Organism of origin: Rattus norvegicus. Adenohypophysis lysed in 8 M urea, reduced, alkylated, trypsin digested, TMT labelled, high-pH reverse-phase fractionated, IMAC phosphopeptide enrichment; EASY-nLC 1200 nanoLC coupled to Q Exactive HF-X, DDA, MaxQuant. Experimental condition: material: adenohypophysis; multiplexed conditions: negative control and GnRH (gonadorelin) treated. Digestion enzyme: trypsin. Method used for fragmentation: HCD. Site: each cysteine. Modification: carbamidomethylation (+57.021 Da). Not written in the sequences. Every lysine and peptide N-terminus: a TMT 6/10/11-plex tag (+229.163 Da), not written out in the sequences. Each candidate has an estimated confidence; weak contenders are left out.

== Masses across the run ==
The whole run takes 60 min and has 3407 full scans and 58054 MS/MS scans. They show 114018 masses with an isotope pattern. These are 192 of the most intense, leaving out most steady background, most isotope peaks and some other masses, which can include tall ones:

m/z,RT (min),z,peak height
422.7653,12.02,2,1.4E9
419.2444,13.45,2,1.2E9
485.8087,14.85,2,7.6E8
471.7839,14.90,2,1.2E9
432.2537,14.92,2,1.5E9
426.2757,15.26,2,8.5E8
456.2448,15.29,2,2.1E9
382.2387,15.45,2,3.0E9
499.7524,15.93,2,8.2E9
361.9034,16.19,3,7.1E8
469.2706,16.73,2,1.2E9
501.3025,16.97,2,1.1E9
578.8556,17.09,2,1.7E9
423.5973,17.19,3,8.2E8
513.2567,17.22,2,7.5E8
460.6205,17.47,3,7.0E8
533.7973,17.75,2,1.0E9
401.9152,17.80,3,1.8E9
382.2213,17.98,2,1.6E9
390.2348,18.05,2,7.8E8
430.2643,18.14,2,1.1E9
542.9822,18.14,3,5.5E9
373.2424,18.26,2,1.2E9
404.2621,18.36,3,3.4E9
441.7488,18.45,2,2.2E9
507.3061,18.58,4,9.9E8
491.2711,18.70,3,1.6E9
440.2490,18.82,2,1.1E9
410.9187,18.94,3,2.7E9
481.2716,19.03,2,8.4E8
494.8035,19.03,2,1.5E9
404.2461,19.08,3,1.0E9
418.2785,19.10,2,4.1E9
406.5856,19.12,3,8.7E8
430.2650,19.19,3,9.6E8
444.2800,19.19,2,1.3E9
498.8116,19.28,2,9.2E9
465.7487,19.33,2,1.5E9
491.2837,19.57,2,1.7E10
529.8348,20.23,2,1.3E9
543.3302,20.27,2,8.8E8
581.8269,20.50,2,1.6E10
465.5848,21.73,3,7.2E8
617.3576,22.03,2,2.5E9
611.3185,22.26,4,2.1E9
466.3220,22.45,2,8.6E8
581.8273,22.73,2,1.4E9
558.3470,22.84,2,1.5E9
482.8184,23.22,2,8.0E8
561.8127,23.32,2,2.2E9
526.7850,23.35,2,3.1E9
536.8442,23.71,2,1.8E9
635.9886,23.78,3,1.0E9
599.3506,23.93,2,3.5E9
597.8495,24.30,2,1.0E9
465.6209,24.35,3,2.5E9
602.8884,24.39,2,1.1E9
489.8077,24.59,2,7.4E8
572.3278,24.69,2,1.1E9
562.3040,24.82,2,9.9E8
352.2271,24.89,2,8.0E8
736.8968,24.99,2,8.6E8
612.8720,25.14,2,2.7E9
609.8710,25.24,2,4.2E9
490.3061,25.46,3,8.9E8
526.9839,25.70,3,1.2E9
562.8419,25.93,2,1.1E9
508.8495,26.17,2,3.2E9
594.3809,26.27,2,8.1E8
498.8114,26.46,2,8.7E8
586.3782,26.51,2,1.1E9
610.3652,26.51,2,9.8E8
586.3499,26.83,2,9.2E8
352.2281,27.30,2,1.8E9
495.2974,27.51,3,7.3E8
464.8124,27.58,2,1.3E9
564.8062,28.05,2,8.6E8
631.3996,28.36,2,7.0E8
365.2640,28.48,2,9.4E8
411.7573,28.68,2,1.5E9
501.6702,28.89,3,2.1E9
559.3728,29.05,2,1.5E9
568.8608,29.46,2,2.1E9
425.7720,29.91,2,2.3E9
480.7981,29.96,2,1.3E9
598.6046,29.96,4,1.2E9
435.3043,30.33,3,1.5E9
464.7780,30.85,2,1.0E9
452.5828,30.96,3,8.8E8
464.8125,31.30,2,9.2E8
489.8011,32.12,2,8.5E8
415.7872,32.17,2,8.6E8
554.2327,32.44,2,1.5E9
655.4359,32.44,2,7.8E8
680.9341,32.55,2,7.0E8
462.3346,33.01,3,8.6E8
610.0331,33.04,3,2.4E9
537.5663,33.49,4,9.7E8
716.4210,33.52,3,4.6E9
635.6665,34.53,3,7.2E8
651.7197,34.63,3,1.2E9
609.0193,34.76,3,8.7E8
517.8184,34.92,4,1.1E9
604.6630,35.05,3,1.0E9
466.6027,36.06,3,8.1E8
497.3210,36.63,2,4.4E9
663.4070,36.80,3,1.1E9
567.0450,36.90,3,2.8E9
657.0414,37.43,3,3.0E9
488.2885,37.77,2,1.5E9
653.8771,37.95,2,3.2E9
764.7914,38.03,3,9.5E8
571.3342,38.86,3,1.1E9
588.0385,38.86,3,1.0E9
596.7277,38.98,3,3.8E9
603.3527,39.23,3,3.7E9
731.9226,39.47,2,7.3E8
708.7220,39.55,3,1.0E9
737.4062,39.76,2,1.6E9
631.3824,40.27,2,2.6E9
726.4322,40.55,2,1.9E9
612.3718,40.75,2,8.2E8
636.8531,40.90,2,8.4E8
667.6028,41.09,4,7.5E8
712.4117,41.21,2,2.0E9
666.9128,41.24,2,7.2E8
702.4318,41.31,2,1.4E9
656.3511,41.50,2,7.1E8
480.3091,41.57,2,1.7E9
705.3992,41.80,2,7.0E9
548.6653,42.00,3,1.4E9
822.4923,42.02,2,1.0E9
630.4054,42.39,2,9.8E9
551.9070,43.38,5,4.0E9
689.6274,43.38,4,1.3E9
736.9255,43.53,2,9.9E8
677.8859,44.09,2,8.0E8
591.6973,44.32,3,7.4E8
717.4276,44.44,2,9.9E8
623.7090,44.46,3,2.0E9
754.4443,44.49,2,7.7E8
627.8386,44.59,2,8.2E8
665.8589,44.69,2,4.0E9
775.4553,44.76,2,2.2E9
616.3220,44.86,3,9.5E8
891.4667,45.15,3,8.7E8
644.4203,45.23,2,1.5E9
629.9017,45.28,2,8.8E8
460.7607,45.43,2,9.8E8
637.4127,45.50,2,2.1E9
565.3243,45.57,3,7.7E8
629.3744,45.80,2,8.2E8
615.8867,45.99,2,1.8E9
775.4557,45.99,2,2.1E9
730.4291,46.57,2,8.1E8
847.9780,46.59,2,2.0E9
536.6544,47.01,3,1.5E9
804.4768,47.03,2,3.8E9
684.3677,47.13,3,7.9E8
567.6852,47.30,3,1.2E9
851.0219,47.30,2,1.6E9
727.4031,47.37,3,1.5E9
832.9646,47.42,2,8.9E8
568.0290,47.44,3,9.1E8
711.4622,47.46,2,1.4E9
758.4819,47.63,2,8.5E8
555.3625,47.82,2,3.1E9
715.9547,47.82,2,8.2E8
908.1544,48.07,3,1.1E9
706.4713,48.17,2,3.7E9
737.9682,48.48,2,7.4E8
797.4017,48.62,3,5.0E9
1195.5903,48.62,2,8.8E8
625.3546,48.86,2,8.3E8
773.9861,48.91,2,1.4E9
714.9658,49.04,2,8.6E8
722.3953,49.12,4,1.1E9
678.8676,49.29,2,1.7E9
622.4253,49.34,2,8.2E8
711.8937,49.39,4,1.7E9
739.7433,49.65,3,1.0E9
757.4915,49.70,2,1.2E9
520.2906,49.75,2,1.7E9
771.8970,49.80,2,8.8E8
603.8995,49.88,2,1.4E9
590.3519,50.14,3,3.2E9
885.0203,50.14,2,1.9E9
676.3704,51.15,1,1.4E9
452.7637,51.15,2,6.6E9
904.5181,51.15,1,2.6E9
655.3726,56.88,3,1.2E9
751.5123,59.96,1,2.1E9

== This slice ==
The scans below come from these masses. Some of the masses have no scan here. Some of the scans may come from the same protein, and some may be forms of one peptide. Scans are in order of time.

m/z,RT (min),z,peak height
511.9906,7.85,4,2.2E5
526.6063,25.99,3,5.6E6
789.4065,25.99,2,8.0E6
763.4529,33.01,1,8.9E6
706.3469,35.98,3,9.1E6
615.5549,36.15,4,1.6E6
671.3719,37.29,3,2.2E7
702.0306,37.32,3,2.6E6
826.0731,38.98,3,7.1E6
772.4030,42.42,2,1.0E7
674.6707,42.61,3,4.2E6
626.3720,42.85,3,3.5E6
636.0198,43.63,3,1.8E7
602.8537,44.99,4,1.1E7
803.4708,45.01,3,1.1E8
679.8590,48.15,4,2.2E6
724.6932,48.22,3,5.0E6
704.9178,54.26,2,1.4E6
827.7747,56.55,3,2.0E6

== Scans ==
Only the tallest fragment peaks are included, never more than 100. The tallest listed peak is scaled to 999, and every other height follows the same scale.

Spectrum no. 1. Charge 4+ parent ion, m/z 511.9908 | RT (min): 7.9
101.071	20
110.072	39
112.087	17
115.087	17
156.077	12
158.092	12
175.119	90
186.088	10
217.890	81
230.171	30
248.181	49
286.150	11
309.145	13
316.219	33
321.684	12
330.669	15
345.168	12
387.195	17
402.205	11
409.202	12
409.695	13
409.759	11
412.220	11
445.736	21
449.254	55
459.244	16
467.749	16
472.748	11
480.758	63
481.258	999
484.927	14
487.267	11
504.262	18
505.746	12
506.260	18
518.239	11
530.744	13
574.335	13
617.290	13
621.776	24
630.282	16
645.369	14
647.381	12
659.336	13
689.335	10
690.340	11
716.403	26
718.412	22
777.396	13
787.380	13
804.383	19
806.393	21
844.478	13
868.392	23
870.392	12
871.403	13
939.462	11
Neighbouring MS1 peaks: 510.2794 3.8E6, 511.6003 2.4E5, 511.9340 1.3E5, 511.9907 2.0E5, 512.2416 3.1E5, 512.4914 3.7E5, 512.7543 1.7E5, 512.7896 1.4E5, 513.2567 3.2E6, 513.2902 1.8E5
Plausible peptides: {"EAGCRPCPDRPQGCR": 0.70}
Protein: Dispatched RND transporter family member 1 (Disp1, A0ABK0LKD4), if the peptide is right
What each peak is: 175.119 [y1+], 230.171 [intact tag], 621.776 [y10++], 101.071 [imm(Q)], 387.195 [y6++], 112.087 [imm(R-NH3)], 309.145 [y5++], 871.403 [y7-H2O+ isotope], 530.744 [b7++], 158.092 [y1-NH3+], 870.392 [y7-H2O+], 487.267 [b3+], 402.205 [b5++]

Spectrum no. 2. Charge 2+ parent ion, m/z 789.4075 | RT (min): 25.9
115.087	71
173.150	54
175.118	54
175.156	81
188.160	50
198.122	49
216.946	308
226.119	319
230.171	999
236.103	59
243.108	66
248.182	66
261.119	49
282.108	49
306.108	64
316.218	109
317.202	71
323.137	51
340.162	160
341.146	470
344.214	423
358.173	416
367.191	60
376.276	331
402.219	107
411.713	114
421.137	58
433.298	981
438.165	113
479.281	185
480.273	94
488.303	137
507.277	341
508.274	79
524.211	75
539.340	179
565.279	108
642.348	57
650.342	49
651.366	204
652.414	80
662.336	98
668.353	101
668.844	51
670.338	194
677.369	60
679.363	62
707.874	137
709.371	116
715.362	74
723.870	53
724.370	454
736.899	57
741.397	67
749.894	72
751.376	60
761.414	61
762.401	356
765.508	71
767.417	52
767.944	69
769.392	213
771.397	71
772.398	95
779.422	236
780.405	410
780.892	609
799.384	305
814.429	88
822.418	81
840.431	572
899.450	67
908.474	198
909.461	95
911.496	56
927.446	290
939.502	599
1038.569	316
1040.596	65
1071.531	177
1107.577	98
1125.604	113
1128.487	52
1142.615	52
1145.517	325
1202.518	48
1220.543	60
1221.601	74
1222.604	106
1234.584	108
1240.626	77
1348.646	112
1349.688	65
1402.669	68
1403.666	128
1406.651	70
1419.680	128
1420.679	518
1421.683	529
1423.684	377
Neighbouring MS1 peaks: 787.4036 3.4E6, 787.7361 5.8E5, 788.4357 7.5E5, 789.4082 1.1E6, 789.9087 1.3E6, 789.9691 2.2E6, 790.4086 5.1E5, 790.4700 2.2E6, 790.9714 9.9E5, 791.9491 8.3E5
Plausible peptides: {"NYYEQW(diox)GK": 0.90}
Protein: Heterogeneous nuclear ribonucleoproteins A2/B1 (Hnrnpa2b1, A7VJC2)
What each peak is: 230.171 [intact tag], 433.298 [y2+], 780.892 [parent-NH3++], 344.214 [b1+], 780.405 [parent-H2O++], 762.401 [y4-NH3+], 507.277 [b2+], 376.276 [y1+], 1145.517 [b6+], 799.384 [b4+], 927.446 [b5+], 779.422 [y4+], 651.366 [y3+], 908.474 [y5+], 670.338 [b3+], 479.281 [a2+], 1071.531 [y6+], 316.218 [a1+], 1234.584 [y7+], 899.450 [a5+], 761.414 [y4-H2O+], 642.348 [a3+], 1128.487 [b6-NH3+], 1202.518 [b7+]

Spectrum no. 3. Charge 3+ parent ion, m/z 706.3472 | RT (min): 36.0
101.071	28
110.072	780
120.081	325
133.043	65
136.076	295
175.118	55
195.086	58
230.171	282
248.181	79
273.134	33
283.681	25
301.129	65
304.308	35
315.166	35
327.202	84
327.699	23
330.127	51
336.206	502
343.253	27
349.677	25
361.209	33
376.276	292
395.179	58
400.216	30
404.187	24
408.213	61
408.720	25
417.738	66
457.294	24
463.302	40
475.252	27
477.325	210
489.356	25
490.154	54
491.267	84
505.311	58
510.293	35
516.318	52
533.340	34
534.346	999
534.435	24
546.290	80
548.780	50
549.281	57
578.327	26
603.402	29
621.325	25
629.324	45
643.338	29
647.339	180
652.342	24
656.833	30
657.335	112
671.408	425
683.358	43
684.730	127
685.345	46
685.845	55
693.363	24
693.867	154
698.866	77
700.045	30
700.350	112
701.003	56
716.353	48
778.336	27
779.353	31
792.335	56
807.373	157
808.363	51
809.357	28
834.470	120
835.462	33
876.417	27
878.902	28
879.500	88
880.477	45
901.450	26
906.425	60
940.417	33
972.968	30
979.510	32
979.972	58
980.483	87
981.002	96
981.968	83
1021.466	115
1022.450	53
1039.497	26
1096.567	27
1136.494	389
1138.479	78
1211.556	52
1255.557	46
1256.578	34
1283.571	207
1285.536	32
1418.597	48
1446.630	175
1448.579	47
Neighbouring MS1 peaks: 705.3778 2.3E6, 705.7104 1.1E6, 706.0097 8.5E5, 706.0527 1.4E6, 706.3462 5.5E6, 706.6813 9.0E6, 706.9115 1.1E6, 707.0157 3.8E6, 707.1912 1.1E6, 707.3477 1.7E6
Plausible peptides: {"MNATCVDDFYHGTK": 0.99}
Protein: Dihydropyrimidinase-related protein 5 (Dpysl5, Q9JHU0)
What each peak is: 534.346 [y3+], 110.072 [imm(H)], 336.206 [y4++], 671.408 [y4+], 1136.494 [b8+], 120.081 [imm(F)], 136.076 [imm(Y)], 376.276 [y1+], 230.171 [intact tag], 477.325 [y2+], 1283.571 [b9+], 647.339 [b4+], 1446.630 [b10+], 807.373 [b5+], 834.470 [y5+], 1021.466 [b7+], 700.350 [parent-H2O+++], 491.267 [y6++], 327.202 [y4-H2O++], 546.290 [b3+], 417.738 [y5++], 301.129 [int. YH], 133.043 [imm(C(cam))], 906.425 [b6+], 195.086 [int. HG], 549.281 [y7++ isotope], 792.335 [b11++], 330.127 [int. VDD], 548.780 [y7++], 629.324 [b4-H2O+], 361.209 [b1+], 273.134 [int. YH-CO], 878.902 [y13++], 1096.567 [y7+], 475.252 [b2+]

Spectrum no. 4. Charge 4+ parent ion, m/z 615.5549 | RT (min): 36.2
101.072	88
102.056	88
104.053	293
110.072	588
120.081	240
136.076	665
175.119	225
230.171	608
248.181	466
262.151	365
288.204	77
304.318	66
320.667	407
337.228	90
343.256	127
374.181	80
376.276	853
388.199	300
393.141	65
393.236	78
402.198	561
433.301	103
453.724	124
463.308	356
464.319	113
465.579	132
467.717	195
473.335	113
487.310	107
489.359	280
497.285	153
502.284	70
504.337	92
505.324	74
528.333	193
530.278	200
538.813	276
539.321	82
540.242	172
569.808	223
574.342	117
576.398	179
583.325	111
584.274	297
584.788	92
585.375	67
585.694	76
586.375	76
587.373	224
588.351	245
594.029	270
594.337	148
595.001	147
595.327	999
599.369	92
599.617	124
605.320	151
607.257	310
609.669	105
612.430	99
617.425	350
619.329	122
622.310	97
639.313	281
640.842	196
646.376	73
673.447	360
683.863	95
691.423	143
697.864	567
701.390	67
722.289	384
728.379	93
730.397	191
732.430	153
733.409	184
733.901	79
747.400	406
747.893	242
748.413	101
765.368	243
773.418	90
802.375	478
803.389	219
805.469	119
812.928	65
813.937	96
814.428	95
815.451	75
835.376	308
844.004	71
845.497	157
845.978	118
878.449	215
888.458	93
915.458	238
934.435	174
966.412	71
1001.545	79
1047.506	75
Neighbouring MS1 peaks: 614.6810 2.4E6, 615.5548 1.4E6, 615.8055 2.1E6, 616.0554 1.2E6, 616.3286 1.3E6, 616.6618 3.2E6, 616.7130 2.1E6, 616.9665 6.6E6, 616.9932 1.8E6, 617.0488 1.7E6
Plausible peptides: {"GFPYGHLHAANVMLDGNTCR": 0.99}
Protein: PX domain-containing protein kinase-like protein (Pxk, Q4FZZ1)
What each peak is: 136.076 [imm(Y)], 230.171 [intact tag], 110.072 [imm(H)], 697.864 [b11++], 747.400 [b12++], 722.289 [y6+], 607.257 [y5+], 835.376 [y7+], 104.053 [imm(M)], 120.081 [imm(F)], 175.119 [y1+], 569.808 [b8++], 640.842 [b10++], 605.320 [b9++], 465.579 [b11+++], 888.458 [b6+], 1001.545 [b7+], 966.412 [y8+], 812.928 [b13++]

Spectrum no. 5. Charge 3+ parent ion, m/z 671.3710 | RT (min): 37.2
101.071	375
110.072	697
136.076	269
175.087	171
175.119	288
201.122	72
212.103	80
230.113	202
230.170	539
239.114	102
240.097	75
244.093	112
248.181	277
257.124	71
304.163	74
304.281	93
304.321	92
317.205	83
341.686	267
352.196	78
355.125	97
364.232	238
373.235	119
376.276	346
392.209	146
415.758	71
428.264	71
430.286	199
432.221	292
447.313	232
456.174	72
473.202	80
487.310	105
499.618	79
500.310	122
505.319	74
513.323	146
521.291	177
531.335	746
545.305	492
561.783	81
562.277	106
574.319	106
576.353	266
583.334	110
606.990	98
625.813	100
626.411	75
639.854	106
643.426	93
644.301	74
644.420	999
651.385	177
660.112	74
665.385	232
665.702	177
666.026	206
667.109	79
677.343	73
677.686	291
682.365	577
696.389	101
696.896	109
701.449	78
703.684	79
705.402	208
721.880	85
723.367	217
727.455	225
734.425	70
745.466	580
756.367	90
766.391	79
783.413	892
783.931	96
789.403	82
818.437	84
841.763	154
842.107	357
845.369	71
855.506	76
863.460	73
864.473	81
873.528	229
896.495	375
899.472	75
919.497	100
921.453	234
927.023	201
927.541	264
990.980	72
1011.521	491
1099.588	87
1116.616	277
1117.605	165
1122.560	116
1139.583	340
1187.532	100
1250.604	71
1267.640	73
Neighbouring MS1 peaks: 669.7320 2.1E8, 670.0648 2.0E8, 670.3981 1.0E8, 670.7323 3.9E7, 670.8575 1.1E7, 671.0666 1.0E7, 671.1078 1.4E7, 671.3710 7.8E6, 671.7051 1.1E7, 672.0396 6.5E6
Plausible peptides: {"SLTLTQQDITHLQER": 0.99}
Protein: SRSF protein kinase 1 (Srpk1, A0A9K3Y6Q8)
What each peak is: 644.420 [b4+], 783.413 [y6+], 531.335 [b3+], 110.072 [imm(H)], 745.466 [b5+], 682.365 [y5+], 230.170 [intact tag], 545.305 [y4+], 1011.521 [y8+], 896.495 [y7+], 101.071 [imm(Q)], 1139.583 [y9+], 432.221 [y3+], 175.119 [y1+], 1116.616 [b8+], 341.686 [y5++], 873.528 [b6+], 727.455 [b5-H2O+], 230.113 [int. TQ], 430.286 [b2+], 665.702 [parent-NH3+++], 392.209 [y6++], 513.323 [b3-H2O+], 1122.560 [y9-NH3+], 244.093 [int. QD], 239.114 [int. TH], 625.813 [y10-NH3++], 919.497 [b14++], 1099.588 [b8-NH3+], 317.205 [b1+], 561.783 [y9-NH3++], 212.103 [int. TQ-H2O], 473.202 [int. TQQD], 766.391 [y6-NH3+], 352.196 [int. ITH], 626.411 [b4-H2O+], 304.163 [y2+], 1267.640 [y10+], 1250.604 [y10-NH3+], 257.124 [int. QQ]

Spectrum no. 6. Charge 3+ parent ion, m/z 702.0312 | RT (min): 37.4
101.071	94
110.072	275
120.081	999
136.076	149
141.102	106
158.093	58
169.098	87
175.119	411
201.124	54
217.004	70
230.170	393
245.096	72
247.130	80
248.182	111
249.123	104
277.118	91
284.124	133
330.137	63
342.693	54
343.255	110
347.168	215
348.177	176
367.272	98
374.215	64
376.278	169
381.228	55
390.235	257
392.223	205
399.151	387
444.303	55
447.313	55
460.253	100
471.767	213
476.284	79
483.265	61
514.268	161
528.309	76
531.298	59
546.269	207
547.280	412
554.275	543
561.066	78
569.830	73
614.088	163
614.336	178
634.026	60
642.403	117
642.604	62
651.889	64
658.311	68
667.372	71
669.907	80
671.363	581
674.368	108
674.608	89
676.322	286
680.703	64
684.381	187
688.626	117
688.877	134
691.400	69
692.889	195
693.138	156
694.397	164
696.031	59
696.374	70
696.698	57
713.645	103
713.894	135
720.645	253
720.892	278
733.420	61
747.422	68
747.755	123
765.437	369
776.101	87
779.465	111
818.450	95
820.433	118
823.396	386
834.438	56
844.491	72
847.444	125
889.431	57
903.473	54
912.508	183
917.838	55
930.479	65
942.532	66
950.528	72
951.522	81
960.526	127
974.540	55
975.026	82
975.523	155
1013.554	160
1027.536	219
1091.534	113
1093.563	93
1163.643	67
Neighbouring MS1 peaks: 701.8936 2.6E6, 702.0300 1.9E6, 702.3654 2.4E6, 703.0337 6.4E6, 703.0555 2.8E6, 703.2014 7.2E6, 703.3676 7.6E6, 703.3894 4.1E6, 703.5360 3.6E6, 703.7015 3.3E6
Plausible peptides: {"IYSTAFTPM(ox)YHAVTTR": 0.99}
Protein: Glutathione reductase (Gsr, A0A8I6A0A3)
What each peak is: 120.081 [imm(F)], 175.119 [y1+], 230.170 [intact tag], 765.437 [b5+], 110.072 [imm(H)], 1027.536 [y9-CH4SO+], 546.269 [y9++], 684.381 [y6+], 912.508 [b6+], 694.397 [b4+], 514.268 [y9-CH4SO++], 1013.554 [b7+], 136.076 [imm(Y)], 847.444 [y7+], 1091.534 [y9+], 343.255 [b1+], 476.284 [y4+], 747.422 [b5-H2O+], 930.479 [y8-CH4SO+], 680.703 [parent-CH4SO+++], 696.031 [parent-H2O+++], 158.093 [y1-NH3+], 342.693 [y6++]

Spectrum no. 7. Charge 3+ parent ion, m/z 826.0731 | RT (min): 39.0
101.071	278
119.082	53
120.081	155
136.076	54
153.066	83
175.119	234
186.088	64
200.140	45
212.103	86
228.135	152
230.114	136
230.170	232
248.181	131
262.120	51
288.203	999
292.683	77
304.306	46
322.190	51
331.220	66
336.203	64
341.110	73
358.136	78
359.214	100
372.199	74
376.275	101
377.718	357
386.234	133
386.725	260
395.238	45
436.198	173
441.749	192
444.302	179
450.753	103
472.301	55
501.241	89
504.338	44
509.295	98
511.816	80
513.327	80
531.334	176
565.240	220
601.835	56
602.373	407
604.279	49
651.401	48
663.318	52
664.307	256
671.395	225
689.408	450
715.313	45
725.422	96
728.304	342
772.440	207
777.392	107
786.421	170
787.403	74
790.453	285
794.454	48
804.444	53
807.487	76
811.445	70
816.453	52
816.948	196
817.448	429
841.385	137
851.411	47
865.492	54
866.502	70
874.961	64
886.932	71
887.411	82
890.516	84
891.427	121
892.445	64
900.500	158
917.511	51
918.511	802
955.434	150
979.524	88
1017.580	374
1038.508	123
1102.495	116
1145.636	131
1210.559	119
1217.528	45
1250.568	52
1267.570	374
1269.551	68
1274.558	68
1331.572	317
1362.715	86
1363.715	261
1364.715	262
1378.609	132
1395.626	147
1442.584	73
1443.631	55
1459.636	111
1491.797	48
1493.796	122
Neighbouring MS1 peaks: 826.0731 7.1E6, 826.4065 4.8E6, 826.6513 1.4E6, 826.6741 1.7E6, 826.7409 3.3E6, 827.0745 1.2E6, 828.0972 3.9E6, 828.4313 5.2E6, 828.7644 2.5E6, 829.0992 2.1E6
Plausible peptides: {"TISASTQVQGGDFNLYENM(ox)R": 0.99}
Protein: Dihydropyrimidinase-related protein 5 (Dpysl5, Q9JHU0)
What each peak is: 918.511 [b7+], 689.408 [b5+], 602.373 [b4+], 1017.580 [b8+], 1267.570 [y11-CH4SO+], 728.304 [y5+], 1331.572 [y11+], 790.453 [b6+], 101.071 [imm(Q)], 664.307 [y5-CH4SO+], 175.119 [y1+], 230.170 [intact tag], 671.395 [b5-H2O+], 565.240 [y4+], 772.440 [b6-H2O+], 444.302 [b2+], 531.334 [b3+], 436.198 [y3+], 900.500 [b7-H2O+], 120.081 [imm(F)], 955.434 [y7+], 1395.626 [y12-CH4SO+], 841.385 [y6+], 1145.636 [b9+], 1038.508 [y8-CH4SO+], 891.427 [y7-CH4SO+], 1210.559 [y10-CH4SO+], 1102.495 [y8+], 1459.636 [y12+], 777.392 [y6-CH4SO+], 501.241 [y4-CH4SO+], 890.516 [a7+], 153.066 [y2-NH3++], 513.327 [b3-H2O+], 358.136 [int. QGGD], 372.199 [y3-CH4SO+], 1274.558 [y10+], 331.220 [b1+], 136.076 [imm(Y)], 1217.528 [y9+]

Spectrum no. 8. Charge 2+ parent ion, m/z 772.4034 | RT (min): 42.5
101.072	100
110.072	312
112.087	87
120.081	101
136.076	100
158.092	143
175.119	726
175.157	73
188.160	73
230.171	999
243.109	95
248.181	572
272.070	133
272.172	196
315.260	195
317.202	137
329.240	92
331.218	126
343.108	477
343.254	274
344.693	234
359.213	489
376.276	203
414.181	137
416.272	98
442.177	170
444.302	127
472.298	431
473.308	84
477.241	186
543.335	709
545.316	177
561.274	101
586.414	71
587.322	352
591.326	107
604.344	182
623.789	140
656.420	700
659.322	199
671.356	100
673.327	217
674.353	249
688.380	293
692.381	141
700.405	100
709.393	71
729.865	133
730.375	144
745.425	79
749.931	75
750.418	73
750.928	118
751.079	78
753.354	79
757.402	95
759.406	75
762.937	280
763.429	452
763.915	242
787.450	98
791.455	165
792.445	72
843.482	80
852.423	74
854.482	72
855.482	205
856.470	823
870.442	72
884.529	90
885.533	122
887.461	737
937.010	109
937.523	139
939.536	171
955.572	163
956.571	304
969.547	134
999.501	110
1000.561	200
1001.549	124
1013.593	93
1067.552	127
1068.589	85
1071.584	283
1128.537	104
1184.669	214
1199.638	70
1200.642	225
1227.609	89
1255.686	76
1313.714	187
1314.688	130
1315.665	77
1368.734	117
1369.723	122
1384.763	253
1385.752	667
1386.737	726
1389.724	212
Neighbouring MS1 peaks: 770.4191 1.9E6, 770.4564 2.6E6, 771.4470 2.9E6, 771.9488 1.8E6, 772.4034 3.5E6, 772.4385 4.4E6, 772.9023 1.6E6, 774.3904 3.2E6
Plausible peptides: {"SVEFVFESGSAR": 0.90}
Protein: Mannosyl-oligosaccharide glucosidase (Mogs, O88941)
What each peak is: 230.171 [intact tag], 175.119 [y1+], 477.241 [y5+], 545.316 [b3+], 791.455 [b5+], 158.092 [y1-NH3+], 692.381 [b4+], 317.202 [b1+], 1067.552 [b7+], 999.501 [y9+], 1128.537 [y10+], 120.081 [imm(F)], 416.272 [b2+], 1227.609 [y11+], 112.087 [imm(R-NH3)], 753.354 [y7+], 852.423 [y8+]

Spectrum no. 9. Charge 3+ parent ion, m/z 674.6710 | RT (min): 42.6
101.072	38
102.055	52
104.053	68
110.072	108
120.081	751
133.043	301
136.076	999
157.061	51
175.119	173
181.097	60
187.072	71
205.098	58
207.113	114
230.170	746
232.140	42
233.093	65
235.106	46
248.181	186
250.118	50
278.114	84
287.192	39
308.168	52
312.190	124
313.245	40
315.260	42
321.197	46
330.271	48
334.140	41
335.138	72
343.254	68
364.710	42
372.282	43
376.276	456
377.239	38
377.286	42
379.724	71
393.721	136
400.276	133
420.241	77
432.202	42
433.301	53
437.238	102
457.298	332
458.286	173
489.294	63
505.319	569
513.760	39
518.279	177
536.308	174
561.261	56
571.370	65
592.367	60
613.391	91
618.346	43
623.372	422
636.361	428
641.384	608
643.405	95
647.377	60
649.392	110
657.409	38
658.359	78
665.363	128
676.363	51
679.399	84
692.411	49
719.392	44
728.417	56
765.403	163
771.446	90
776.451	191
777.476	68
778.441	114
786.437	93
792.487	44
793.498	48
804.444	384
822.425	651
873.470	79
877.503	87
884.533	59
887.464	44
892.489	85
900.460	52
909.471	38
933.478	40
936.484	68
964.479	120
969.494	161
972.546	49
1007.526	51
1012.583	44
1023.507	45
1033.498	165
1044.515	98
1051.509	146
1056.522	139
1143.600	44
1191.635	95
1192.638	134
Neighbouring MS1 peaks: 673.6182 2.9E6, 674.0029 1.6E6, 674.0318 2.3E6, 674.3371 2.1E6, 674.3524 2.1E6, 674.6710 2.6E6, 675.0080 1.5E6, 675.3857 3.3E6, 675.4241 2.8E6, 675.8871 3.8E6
Plausible peptides: {"GLGPSYCSFGEMKE with an M+2 precursor": 0.99}
Protein: Follitropin subunit beta (Fshb, P18427)
What each peak is: 136.076 [imm(Y)], 120.081 [imm(F)], 230.170 [intact tag], 822.425 [y5+], 641.384 [b5+], 505.319 [y2+], 636.361 [y3+], 623.372 [b5-H2O+], 804.444 [b6+], 457.298 [b3+], 133.043 [imm(C(cam))], 776.451 [a6+], 1033.498 [b8-H2O+], 765.403 [y4+], 969.494 [y6+], 1051.509 [b8+], 1056.522 [y7+], 400.276 [b2+], 964.479 [b7+], 207.113 [int. SF-CO], 786.437 [b6-H2O+], 613.391 [a5+], 187.072 [int. GE], 936.484 [a7+], 104.053 [imm(M)], 205.098 [int. FG], 102.055 [imm(E)], 235.106 [int. SF], 618.346 [y3-H2O+], 372.282 [a2+], 334.140 [int. FGE], 287.192 [b1+]

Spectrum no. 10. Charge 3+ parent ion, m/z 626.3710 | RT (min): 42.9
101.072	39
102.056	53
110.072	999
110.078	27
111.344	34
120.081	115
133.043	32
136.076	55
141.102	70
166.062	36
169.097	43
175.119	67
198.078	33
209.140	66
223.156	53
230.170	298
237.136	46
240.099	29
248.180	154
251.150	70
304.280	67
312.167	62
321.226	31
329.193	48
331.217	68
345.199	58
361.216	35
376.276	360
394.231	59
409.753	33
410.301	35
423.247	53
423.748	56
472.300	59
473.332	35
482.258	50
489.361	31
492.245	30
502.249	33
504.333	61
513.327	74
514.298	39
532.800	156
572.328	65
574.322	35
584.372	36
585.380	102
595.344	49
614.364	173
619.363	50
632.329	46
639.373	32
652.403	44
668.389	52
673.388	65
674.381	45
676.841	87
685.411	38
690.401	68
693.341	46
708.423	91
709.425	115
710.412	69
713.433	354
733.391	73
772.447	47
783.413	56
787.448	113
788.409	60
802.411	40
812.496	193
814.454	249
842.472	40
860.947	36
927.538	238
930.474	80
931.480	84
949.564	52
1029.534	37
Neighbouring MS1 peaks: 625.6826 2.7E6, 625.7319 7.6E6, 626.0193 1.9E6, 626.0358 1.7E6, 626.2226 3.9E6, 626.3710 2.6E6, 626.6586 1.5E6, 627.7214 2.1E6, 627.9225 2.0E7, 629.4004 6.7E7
Plausible peptides: {"TPSGLELHVVTALPGR with an M+1 precursor": 0.99}
Protein: Glutathione reductase (Gsr, A0A8I6A0A3)
What each peak is: 110.072 [imm(H)], 713.433 [y7+], 230.170 [intact tag], 814.454 [b6+], 927.538 [b7+], 812.496 [y8+], 614.364 [y6+], 532.800 [b8++], 251.150 [int. LH], 331.217 [b1+], 175.119 [y1+], 209.140 [int. HV-CO], 673.388 [b11-H2O++], 572.328 [b4+], 312.167 [y3-NH3+], 102.056 [imm(E)], 223.156 [int. LH-CO], 949.564 [y9+], 329.193 [y3+], 237.136 [int. HV], 685.411 [b5+]

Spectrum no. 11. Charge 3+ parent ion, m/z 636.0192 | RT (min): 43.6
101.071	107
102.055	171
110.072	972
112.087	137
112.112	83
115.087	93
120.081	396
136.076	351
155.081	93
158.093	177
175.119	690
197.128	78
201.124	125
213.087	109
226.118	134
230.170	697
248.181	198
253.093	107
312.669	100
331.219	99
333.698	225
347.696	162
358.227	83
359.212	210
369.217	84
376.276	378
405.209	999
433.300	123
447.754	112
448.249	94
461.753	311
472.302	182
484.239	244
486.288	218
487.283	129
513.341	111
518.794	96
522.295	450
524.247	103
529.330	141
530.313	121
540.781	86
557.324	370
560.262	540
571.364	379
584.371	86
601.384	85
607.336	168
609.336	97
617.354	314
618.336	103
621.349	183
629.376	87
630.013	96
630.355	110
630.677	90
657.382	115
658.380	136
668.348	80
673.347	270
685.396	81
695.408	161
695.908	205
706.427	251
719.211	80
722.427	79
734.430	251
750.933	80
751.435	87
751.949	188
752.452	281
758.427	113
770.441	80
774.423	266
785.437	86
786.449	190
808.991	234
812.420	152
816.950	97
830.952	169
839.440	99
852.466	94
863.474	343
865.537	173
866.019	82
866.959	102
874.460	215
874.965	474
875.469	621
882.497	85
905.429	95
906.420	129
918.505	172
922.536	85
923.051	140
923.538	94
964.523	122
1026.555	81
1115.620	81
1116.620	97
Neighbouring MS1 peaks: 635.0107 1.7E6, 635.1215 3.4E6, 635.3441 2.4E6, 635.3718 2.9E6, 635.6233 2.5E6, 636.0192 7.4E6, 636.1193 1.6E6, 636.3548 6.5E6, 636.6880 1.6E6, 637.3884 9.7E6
Plausible peptides: {"ELVYETIRLPGCAR": 0.99}
Protein: Follitropin subunit beta (Fshb, P18427)
What each peak is: 230.170 [intact tag], 175.119 [y1+], 560.262 [y5+], 522.295 [y9++], 571.364 [b3+], 136.076 [imm(Y)], 863.474 [b5+], 617.354 [b8++], 673.347 [y6+], 774.423 [y13++], 734.430 [b4+], 359.212 [b1+], 472.302 [b2+], 158.093 [y1-NH3+], 102.055 [imm(E)], 830.952 [b12++], 812.420 [y7-NH3+], 112.087 [imm(R-NH3)], 964.523 [b6+], 331.219 [a1+], 630.013 [parent-H2O+++], 751.435 [b11++ isotope], 1026.555 [y9-NH3+], 668.348 [y11++], 750.933 [b11++], 722.427 [b10++]

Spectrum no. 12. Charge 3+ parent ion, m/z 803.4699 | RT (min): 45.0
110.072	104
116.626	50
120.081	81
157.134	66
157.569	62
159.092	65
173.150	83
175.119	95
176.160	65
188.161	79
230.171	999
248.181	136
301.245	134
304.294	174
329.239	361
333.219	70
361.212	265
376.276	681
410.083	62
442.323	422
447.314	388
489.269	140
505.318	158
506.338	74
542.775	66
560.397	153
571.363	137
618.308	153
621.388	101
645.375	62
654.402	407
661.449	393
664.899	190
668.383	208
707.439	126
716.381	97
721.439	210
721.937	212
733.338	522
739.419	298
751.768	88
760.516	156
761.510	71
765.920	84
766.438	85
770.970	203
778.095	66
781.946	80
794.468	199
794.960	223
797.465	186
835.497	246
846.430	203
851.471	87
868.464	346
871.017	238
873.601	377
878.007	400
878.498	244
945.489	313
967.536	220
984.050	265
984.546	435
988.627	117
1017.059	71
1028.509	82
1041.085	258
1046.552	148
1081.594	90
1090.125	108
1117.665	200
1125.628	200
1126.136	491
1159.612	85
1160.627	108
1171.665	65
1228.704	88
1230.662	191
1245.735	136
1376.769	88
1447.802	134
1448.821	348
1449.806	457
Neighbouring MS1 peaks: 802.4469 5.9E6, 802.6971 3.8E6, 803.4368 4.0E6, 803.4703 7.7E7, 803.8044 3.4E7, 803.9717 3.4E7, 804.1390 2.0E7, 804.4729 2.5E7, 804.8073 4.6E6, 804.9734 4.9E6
Plausible peptides: {"VLPDKETSLVEAYEK": 0.99}
Protein: Dihydropyrimidinase-related protein 5 (Dpysl5, Q9JHU0)
What each peak is: 230.171 [intact tag], 376.276 [y1+], 984.546 [y13++ isotope], 442.323 [b2+], 654.402 [b4+], 878.007 [y11++], 329.239 [b1+], 868.464 [y5+], 739.419 [y4+], 361.212 [y4-H2O++], 984.050 [y13++], 835.497 [b11++], 871.017 [b12++], 967.536 [y6+], 721.937 [b9++ isotope], 721.439 [b9++], 668.383 [y3+], 770.970 [b10++], 664.899 [b8++], 797.465 [parent-H2O+++], 505.318 [y2+], 301.245 [a1+], 621.388 [b7++], 506.338 [b5++], 1017.059 [b14++]

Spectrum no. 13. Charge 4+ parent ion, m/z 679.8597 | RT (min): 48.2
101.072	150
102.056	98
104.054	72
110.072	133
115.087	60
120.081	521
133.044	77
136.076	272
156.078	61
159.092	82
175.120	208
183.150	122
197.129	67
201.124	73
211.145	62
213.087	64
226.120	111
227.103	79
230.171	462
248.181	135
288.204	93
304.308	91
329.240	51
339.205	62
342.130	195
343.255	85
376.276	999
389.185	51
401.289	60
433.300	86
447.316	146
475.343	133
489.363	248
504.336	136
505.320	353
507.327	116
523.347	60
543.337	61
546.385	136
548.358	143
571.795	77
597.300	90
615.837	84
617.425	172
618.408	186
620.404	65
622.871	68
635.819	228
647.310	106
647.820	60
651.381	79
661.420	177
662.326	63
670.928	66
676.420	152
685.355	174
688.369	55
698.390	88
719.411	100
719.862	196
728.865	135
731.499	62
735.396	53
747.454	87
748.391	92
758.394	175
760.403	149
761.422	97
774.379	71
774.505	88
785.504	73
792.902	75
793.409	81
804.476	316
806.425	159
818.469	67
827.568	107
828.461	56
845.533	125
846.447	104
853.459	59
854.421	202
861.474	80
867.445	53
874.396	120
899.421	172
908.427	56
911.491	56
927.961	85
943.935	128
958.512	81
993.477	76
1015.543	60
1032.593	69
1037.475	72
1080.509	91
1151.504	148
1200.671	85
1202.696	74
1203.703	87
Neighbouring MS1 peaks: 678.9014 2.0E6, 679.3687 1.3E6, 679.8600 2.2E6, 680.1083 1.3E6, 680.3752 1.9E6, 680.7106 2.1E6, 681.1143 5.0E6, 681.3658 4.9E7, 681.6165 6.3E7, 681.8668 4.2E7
Plausible peptides: {"GLTM(ox)LDHEQVSPEDLGAQFLIR with an M+2 precursor": 0.95}
Protein: SUMO-activating enzyme subunit 1 (Sae1, Q6AXQ0)
What each peak is: 120.081 [imm(F)], 230.171 [intact tag], 804.476 [y7+], 635.819 [b9++], 175.120 [y1+], 719.862 [b11-H2O++], 342.130 [int. PED], 685.355 [b10++], 676.420 [y5+], 101.072 [imm(Q)], 548.358 [y4+], 728.865 [b11++], 110.072 [imm(H)], 102.056 [imm(E)], 288.204 [y2+], 747.454 [y6+], 571.795 [b8++], 104.054 [imm(M)], 1032.593 [y9+], 401.289 [y3+]

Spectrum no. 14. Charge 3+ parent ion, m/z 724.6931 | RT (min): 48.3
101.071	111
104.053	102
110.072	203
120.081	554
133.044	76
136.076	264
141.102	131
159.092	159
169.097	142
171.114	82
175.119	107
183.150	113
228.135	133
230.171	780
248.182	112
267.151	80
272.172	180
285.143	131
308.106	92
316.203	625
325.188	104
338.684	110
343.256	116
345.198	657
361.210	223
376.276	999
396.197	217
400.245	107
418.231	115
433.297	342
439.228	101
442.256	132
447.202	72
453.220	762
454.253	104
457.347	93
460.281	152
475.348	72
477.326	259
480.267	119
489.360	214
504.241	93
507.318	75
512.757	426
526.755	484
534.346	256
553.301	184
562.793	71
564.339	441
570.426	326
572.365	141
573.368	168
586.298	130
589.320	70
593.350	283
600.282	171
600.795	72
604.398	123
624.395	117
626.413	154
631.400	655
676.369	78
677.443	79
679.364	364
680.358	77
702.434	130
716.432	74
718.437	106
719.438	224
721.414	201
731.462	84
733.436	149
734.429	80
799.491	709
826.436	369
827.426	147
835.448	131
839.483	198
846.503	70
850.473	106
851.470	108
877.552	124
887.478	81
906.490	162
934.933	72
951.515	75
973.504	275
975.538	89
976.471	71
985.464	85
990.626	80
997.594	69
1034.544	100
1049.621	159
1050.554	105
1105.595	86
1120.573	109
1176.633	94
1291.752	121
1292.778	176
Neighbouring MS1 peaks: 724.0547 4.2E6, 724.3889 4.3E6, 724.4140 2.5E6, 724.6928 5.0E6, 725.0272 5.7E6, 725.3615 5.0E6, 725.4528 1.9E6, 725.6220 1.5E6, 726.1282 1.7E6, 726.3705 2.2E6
Plausible peptides: {"DPPHN(deam)NFFFFDGMK": 0.90, "DPPHNN(deam)FFFFDGMK": 0.05}
Protein: SUMO-activating enzyme subunit 1 (Sae1, Q6AXQ0)
What each peak is for the first candidate: 376.276 [y1+], 230.171 [intact tag], 453.220 [b6++], 345.198 [b1+], 120.081 [imm(F)], 526.755 [b7++], 564.339 [y3+], 826.436 [y5+], 679.364 [y4+], 973.504 [y6+], 396.197 [b5++], 110.072 [imm(H)], 600.282 [b8++], 442.256 [b2+], 338.684 [b4++], 1120.573 [y7+], 104.053 [imm(M)], 676.369 [b4+], 507.318 [y2+], 447.202 [int. PPHN(deam)]

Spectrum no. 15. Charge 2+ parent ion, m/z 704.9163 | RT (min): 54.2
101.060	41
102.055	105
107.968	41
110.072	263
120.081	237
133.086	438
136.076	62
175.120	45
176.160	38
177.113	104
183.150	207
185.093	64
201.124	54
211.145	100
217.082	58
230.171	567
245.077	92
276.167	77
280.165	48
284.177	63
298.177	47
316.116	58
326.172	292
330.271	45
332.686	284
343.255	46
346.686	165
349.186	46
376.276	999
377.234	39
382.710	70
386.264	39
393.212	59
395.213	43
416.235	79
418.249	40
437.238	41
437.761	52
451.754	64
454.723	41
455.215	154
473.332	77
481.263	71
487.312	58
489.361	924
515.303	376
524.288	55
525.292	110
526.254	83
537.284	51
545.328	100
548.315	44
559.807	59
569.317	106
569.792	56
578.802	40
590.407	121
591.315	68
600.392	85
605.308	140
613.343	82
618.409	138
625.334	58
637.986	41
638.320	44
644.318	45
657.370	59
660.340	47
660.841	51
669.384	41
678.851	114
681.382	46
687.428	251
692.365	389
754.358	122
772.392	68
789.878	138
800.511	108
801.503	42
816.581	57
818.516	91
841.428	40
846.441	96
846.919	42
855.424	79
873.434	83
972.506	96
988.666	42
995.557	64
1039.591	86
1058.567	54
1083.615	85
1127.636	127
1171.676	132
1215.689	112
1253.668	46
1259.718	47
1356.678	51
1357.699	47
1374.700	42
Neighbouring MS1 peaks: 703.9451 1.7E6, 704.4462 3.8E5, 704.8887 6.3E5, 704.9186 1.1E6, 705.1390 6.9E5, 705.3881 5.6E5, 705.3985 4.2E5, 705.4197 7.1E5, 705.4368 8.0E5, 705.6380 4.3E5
Plausible peptides: unidentified

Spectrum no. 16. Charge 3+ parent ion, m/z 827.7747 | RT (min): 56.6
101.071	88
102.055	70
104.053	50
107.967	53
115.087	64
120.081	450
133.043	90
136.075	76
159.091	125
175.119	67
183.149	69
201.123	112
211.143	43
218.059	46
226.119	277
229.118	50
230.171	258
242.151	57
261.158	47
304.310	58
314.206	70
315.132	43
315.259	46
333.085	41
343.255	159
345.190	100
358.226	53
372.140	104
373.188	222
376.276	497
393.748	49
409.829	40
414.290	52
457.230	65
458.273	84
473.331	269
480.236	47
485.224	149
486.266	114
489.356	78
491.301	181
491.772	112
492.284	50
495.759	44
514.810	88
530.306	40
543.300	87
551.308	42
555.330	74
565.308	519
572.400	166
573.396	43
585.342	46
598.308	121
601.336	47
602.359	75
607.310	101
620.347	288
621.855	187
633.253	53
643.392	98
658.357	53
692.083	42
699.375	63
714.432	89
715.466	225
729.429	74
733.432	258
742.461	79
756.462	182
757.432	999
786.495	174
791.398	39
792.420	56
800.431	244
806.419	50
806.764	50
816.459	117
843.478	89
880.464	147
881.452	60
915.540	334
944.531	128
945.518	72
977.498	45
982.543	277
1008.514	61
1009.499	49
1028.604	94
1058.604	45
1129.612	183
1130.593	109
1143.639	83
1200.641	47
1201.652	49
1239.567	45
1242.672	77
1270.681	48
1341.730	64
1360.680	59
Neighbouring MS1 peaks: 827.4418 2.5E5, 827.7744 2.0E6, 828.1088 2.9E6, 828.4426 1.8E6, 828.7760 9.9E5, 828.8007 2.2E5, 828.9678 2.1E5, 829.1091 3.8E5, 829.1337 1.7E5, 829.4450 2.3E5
Plausible peptides: {"LASTLAELDGCLQM(ox)LEDK": 0.99}
Protein: glutathione transferase (Gstt3, A0A8I6GKZ0)
What each peak is: 376.276 [y1+], 915.540 [b7+], 620.347 [y3+], 473.331 [a3+], 230.171 [intact tag], 733.432 [y4+], 715.466 [b5+], 491.301 [y2+], 786.495 [b6+], 343.255 [b1+], 880.464 [y5+], 944.531 [y6-CH4SO+], 1028.604 [b8+], 133.043 [imm(C(cam))], 101.071 [imm(Q)], 1143.639 [b9+], 102.055 [imm(E)], 1008.514 [y6+], 1360.680 [b11+], 414.290 [b2+], 104.053 [imm(M)], 315.259 [a1+], 495.759 [y6-H2O++], 333.085 [int. DGC]

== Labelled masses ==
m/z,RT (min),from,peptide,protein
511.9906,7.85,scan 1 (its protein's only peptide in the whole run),EAGCRPCPDRPQGCR (uncertain),"Disp1, if the peptide is right (rests on one peptide)"
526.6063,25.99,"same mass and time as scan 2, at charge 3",NYYEQW(diox)GK,Hnrnpa2b1
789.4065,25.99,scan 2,NYYEQW(diox)GK,Hnrnpa2b1
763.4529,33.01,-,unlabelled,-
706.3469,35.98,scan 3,MNATCVDDFYHGTK,Dpysl5
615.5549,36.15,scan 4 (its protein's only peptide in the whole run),GFPYGHLHAANVMLDGNTCR,Pxk (rests on one peptide)
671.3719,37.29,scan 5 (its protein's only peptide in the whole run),SLTLTQQDITHLQER,Srpk1 (rests on one peptide)
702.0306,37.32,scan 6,IYSTAFTPM(ox)YHAVTTR,Gsr
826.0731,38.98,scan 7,TISASTQVQGGDFNLYENM(ox)R,Dpysl5
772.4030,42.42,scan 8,SVEFVFESGSAR,Mogs
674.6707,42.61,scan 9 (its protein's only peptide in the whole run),GLGPSYCSFGEMKE with an M+2 precursor,Fshb (rests on one peptide)
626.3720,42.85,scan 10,TPSGLELHVVTALPGR with an M+1 precursor,Gsr
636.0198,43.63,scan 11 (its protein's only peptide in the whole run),ELVYETIRLPGCAR,Fshb (rests on one peptide)
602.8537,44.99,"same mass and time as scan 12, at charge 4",VLPDKETSLVEAYEK,Dpysl5
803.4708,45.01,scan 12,VLPDKETSLVEAYEK,Dpysl5
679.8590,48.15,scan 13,GLTM(ox)LDHEQVSPEDLGAQFLIR with an M+2 precursor,Sae1
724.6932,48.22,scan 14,DPPHN(deam)NFFFFDGMK (site uncertain),Sae1
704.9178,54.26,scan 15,unlabelled,-
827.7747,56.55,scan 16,LASTLAELDGCLQM(ox)LEDK,Gstt3

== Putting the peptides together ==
- Scans 3, 7 and 12: 3 peptides of Dihydropyrimidinase-related protein 5 (Dpysl5, Q9JHU0). These scans cover residues 74-87, 101-115 and 412-431 of its 564 residues.
- Scans 6 and 10: 2 peptides of Glutathione reductase (Gsr, A0A8I6A0A3). These scans cover residues 281-296 and 422-437 of its 502 residues.
- Scans 9 and 11: 2 peptides of Follitropin subunit beta (Fshb, P18427). These scans cover residues 74-87 and 117-130 of its 130 residues.
- Scans 13 and 14: 2 peptides of SUMO-activating enzyme subunit 1 (Sae1, Q6AXQ0). These scans cover residues 65-86 and 325-338 of its 349 residues.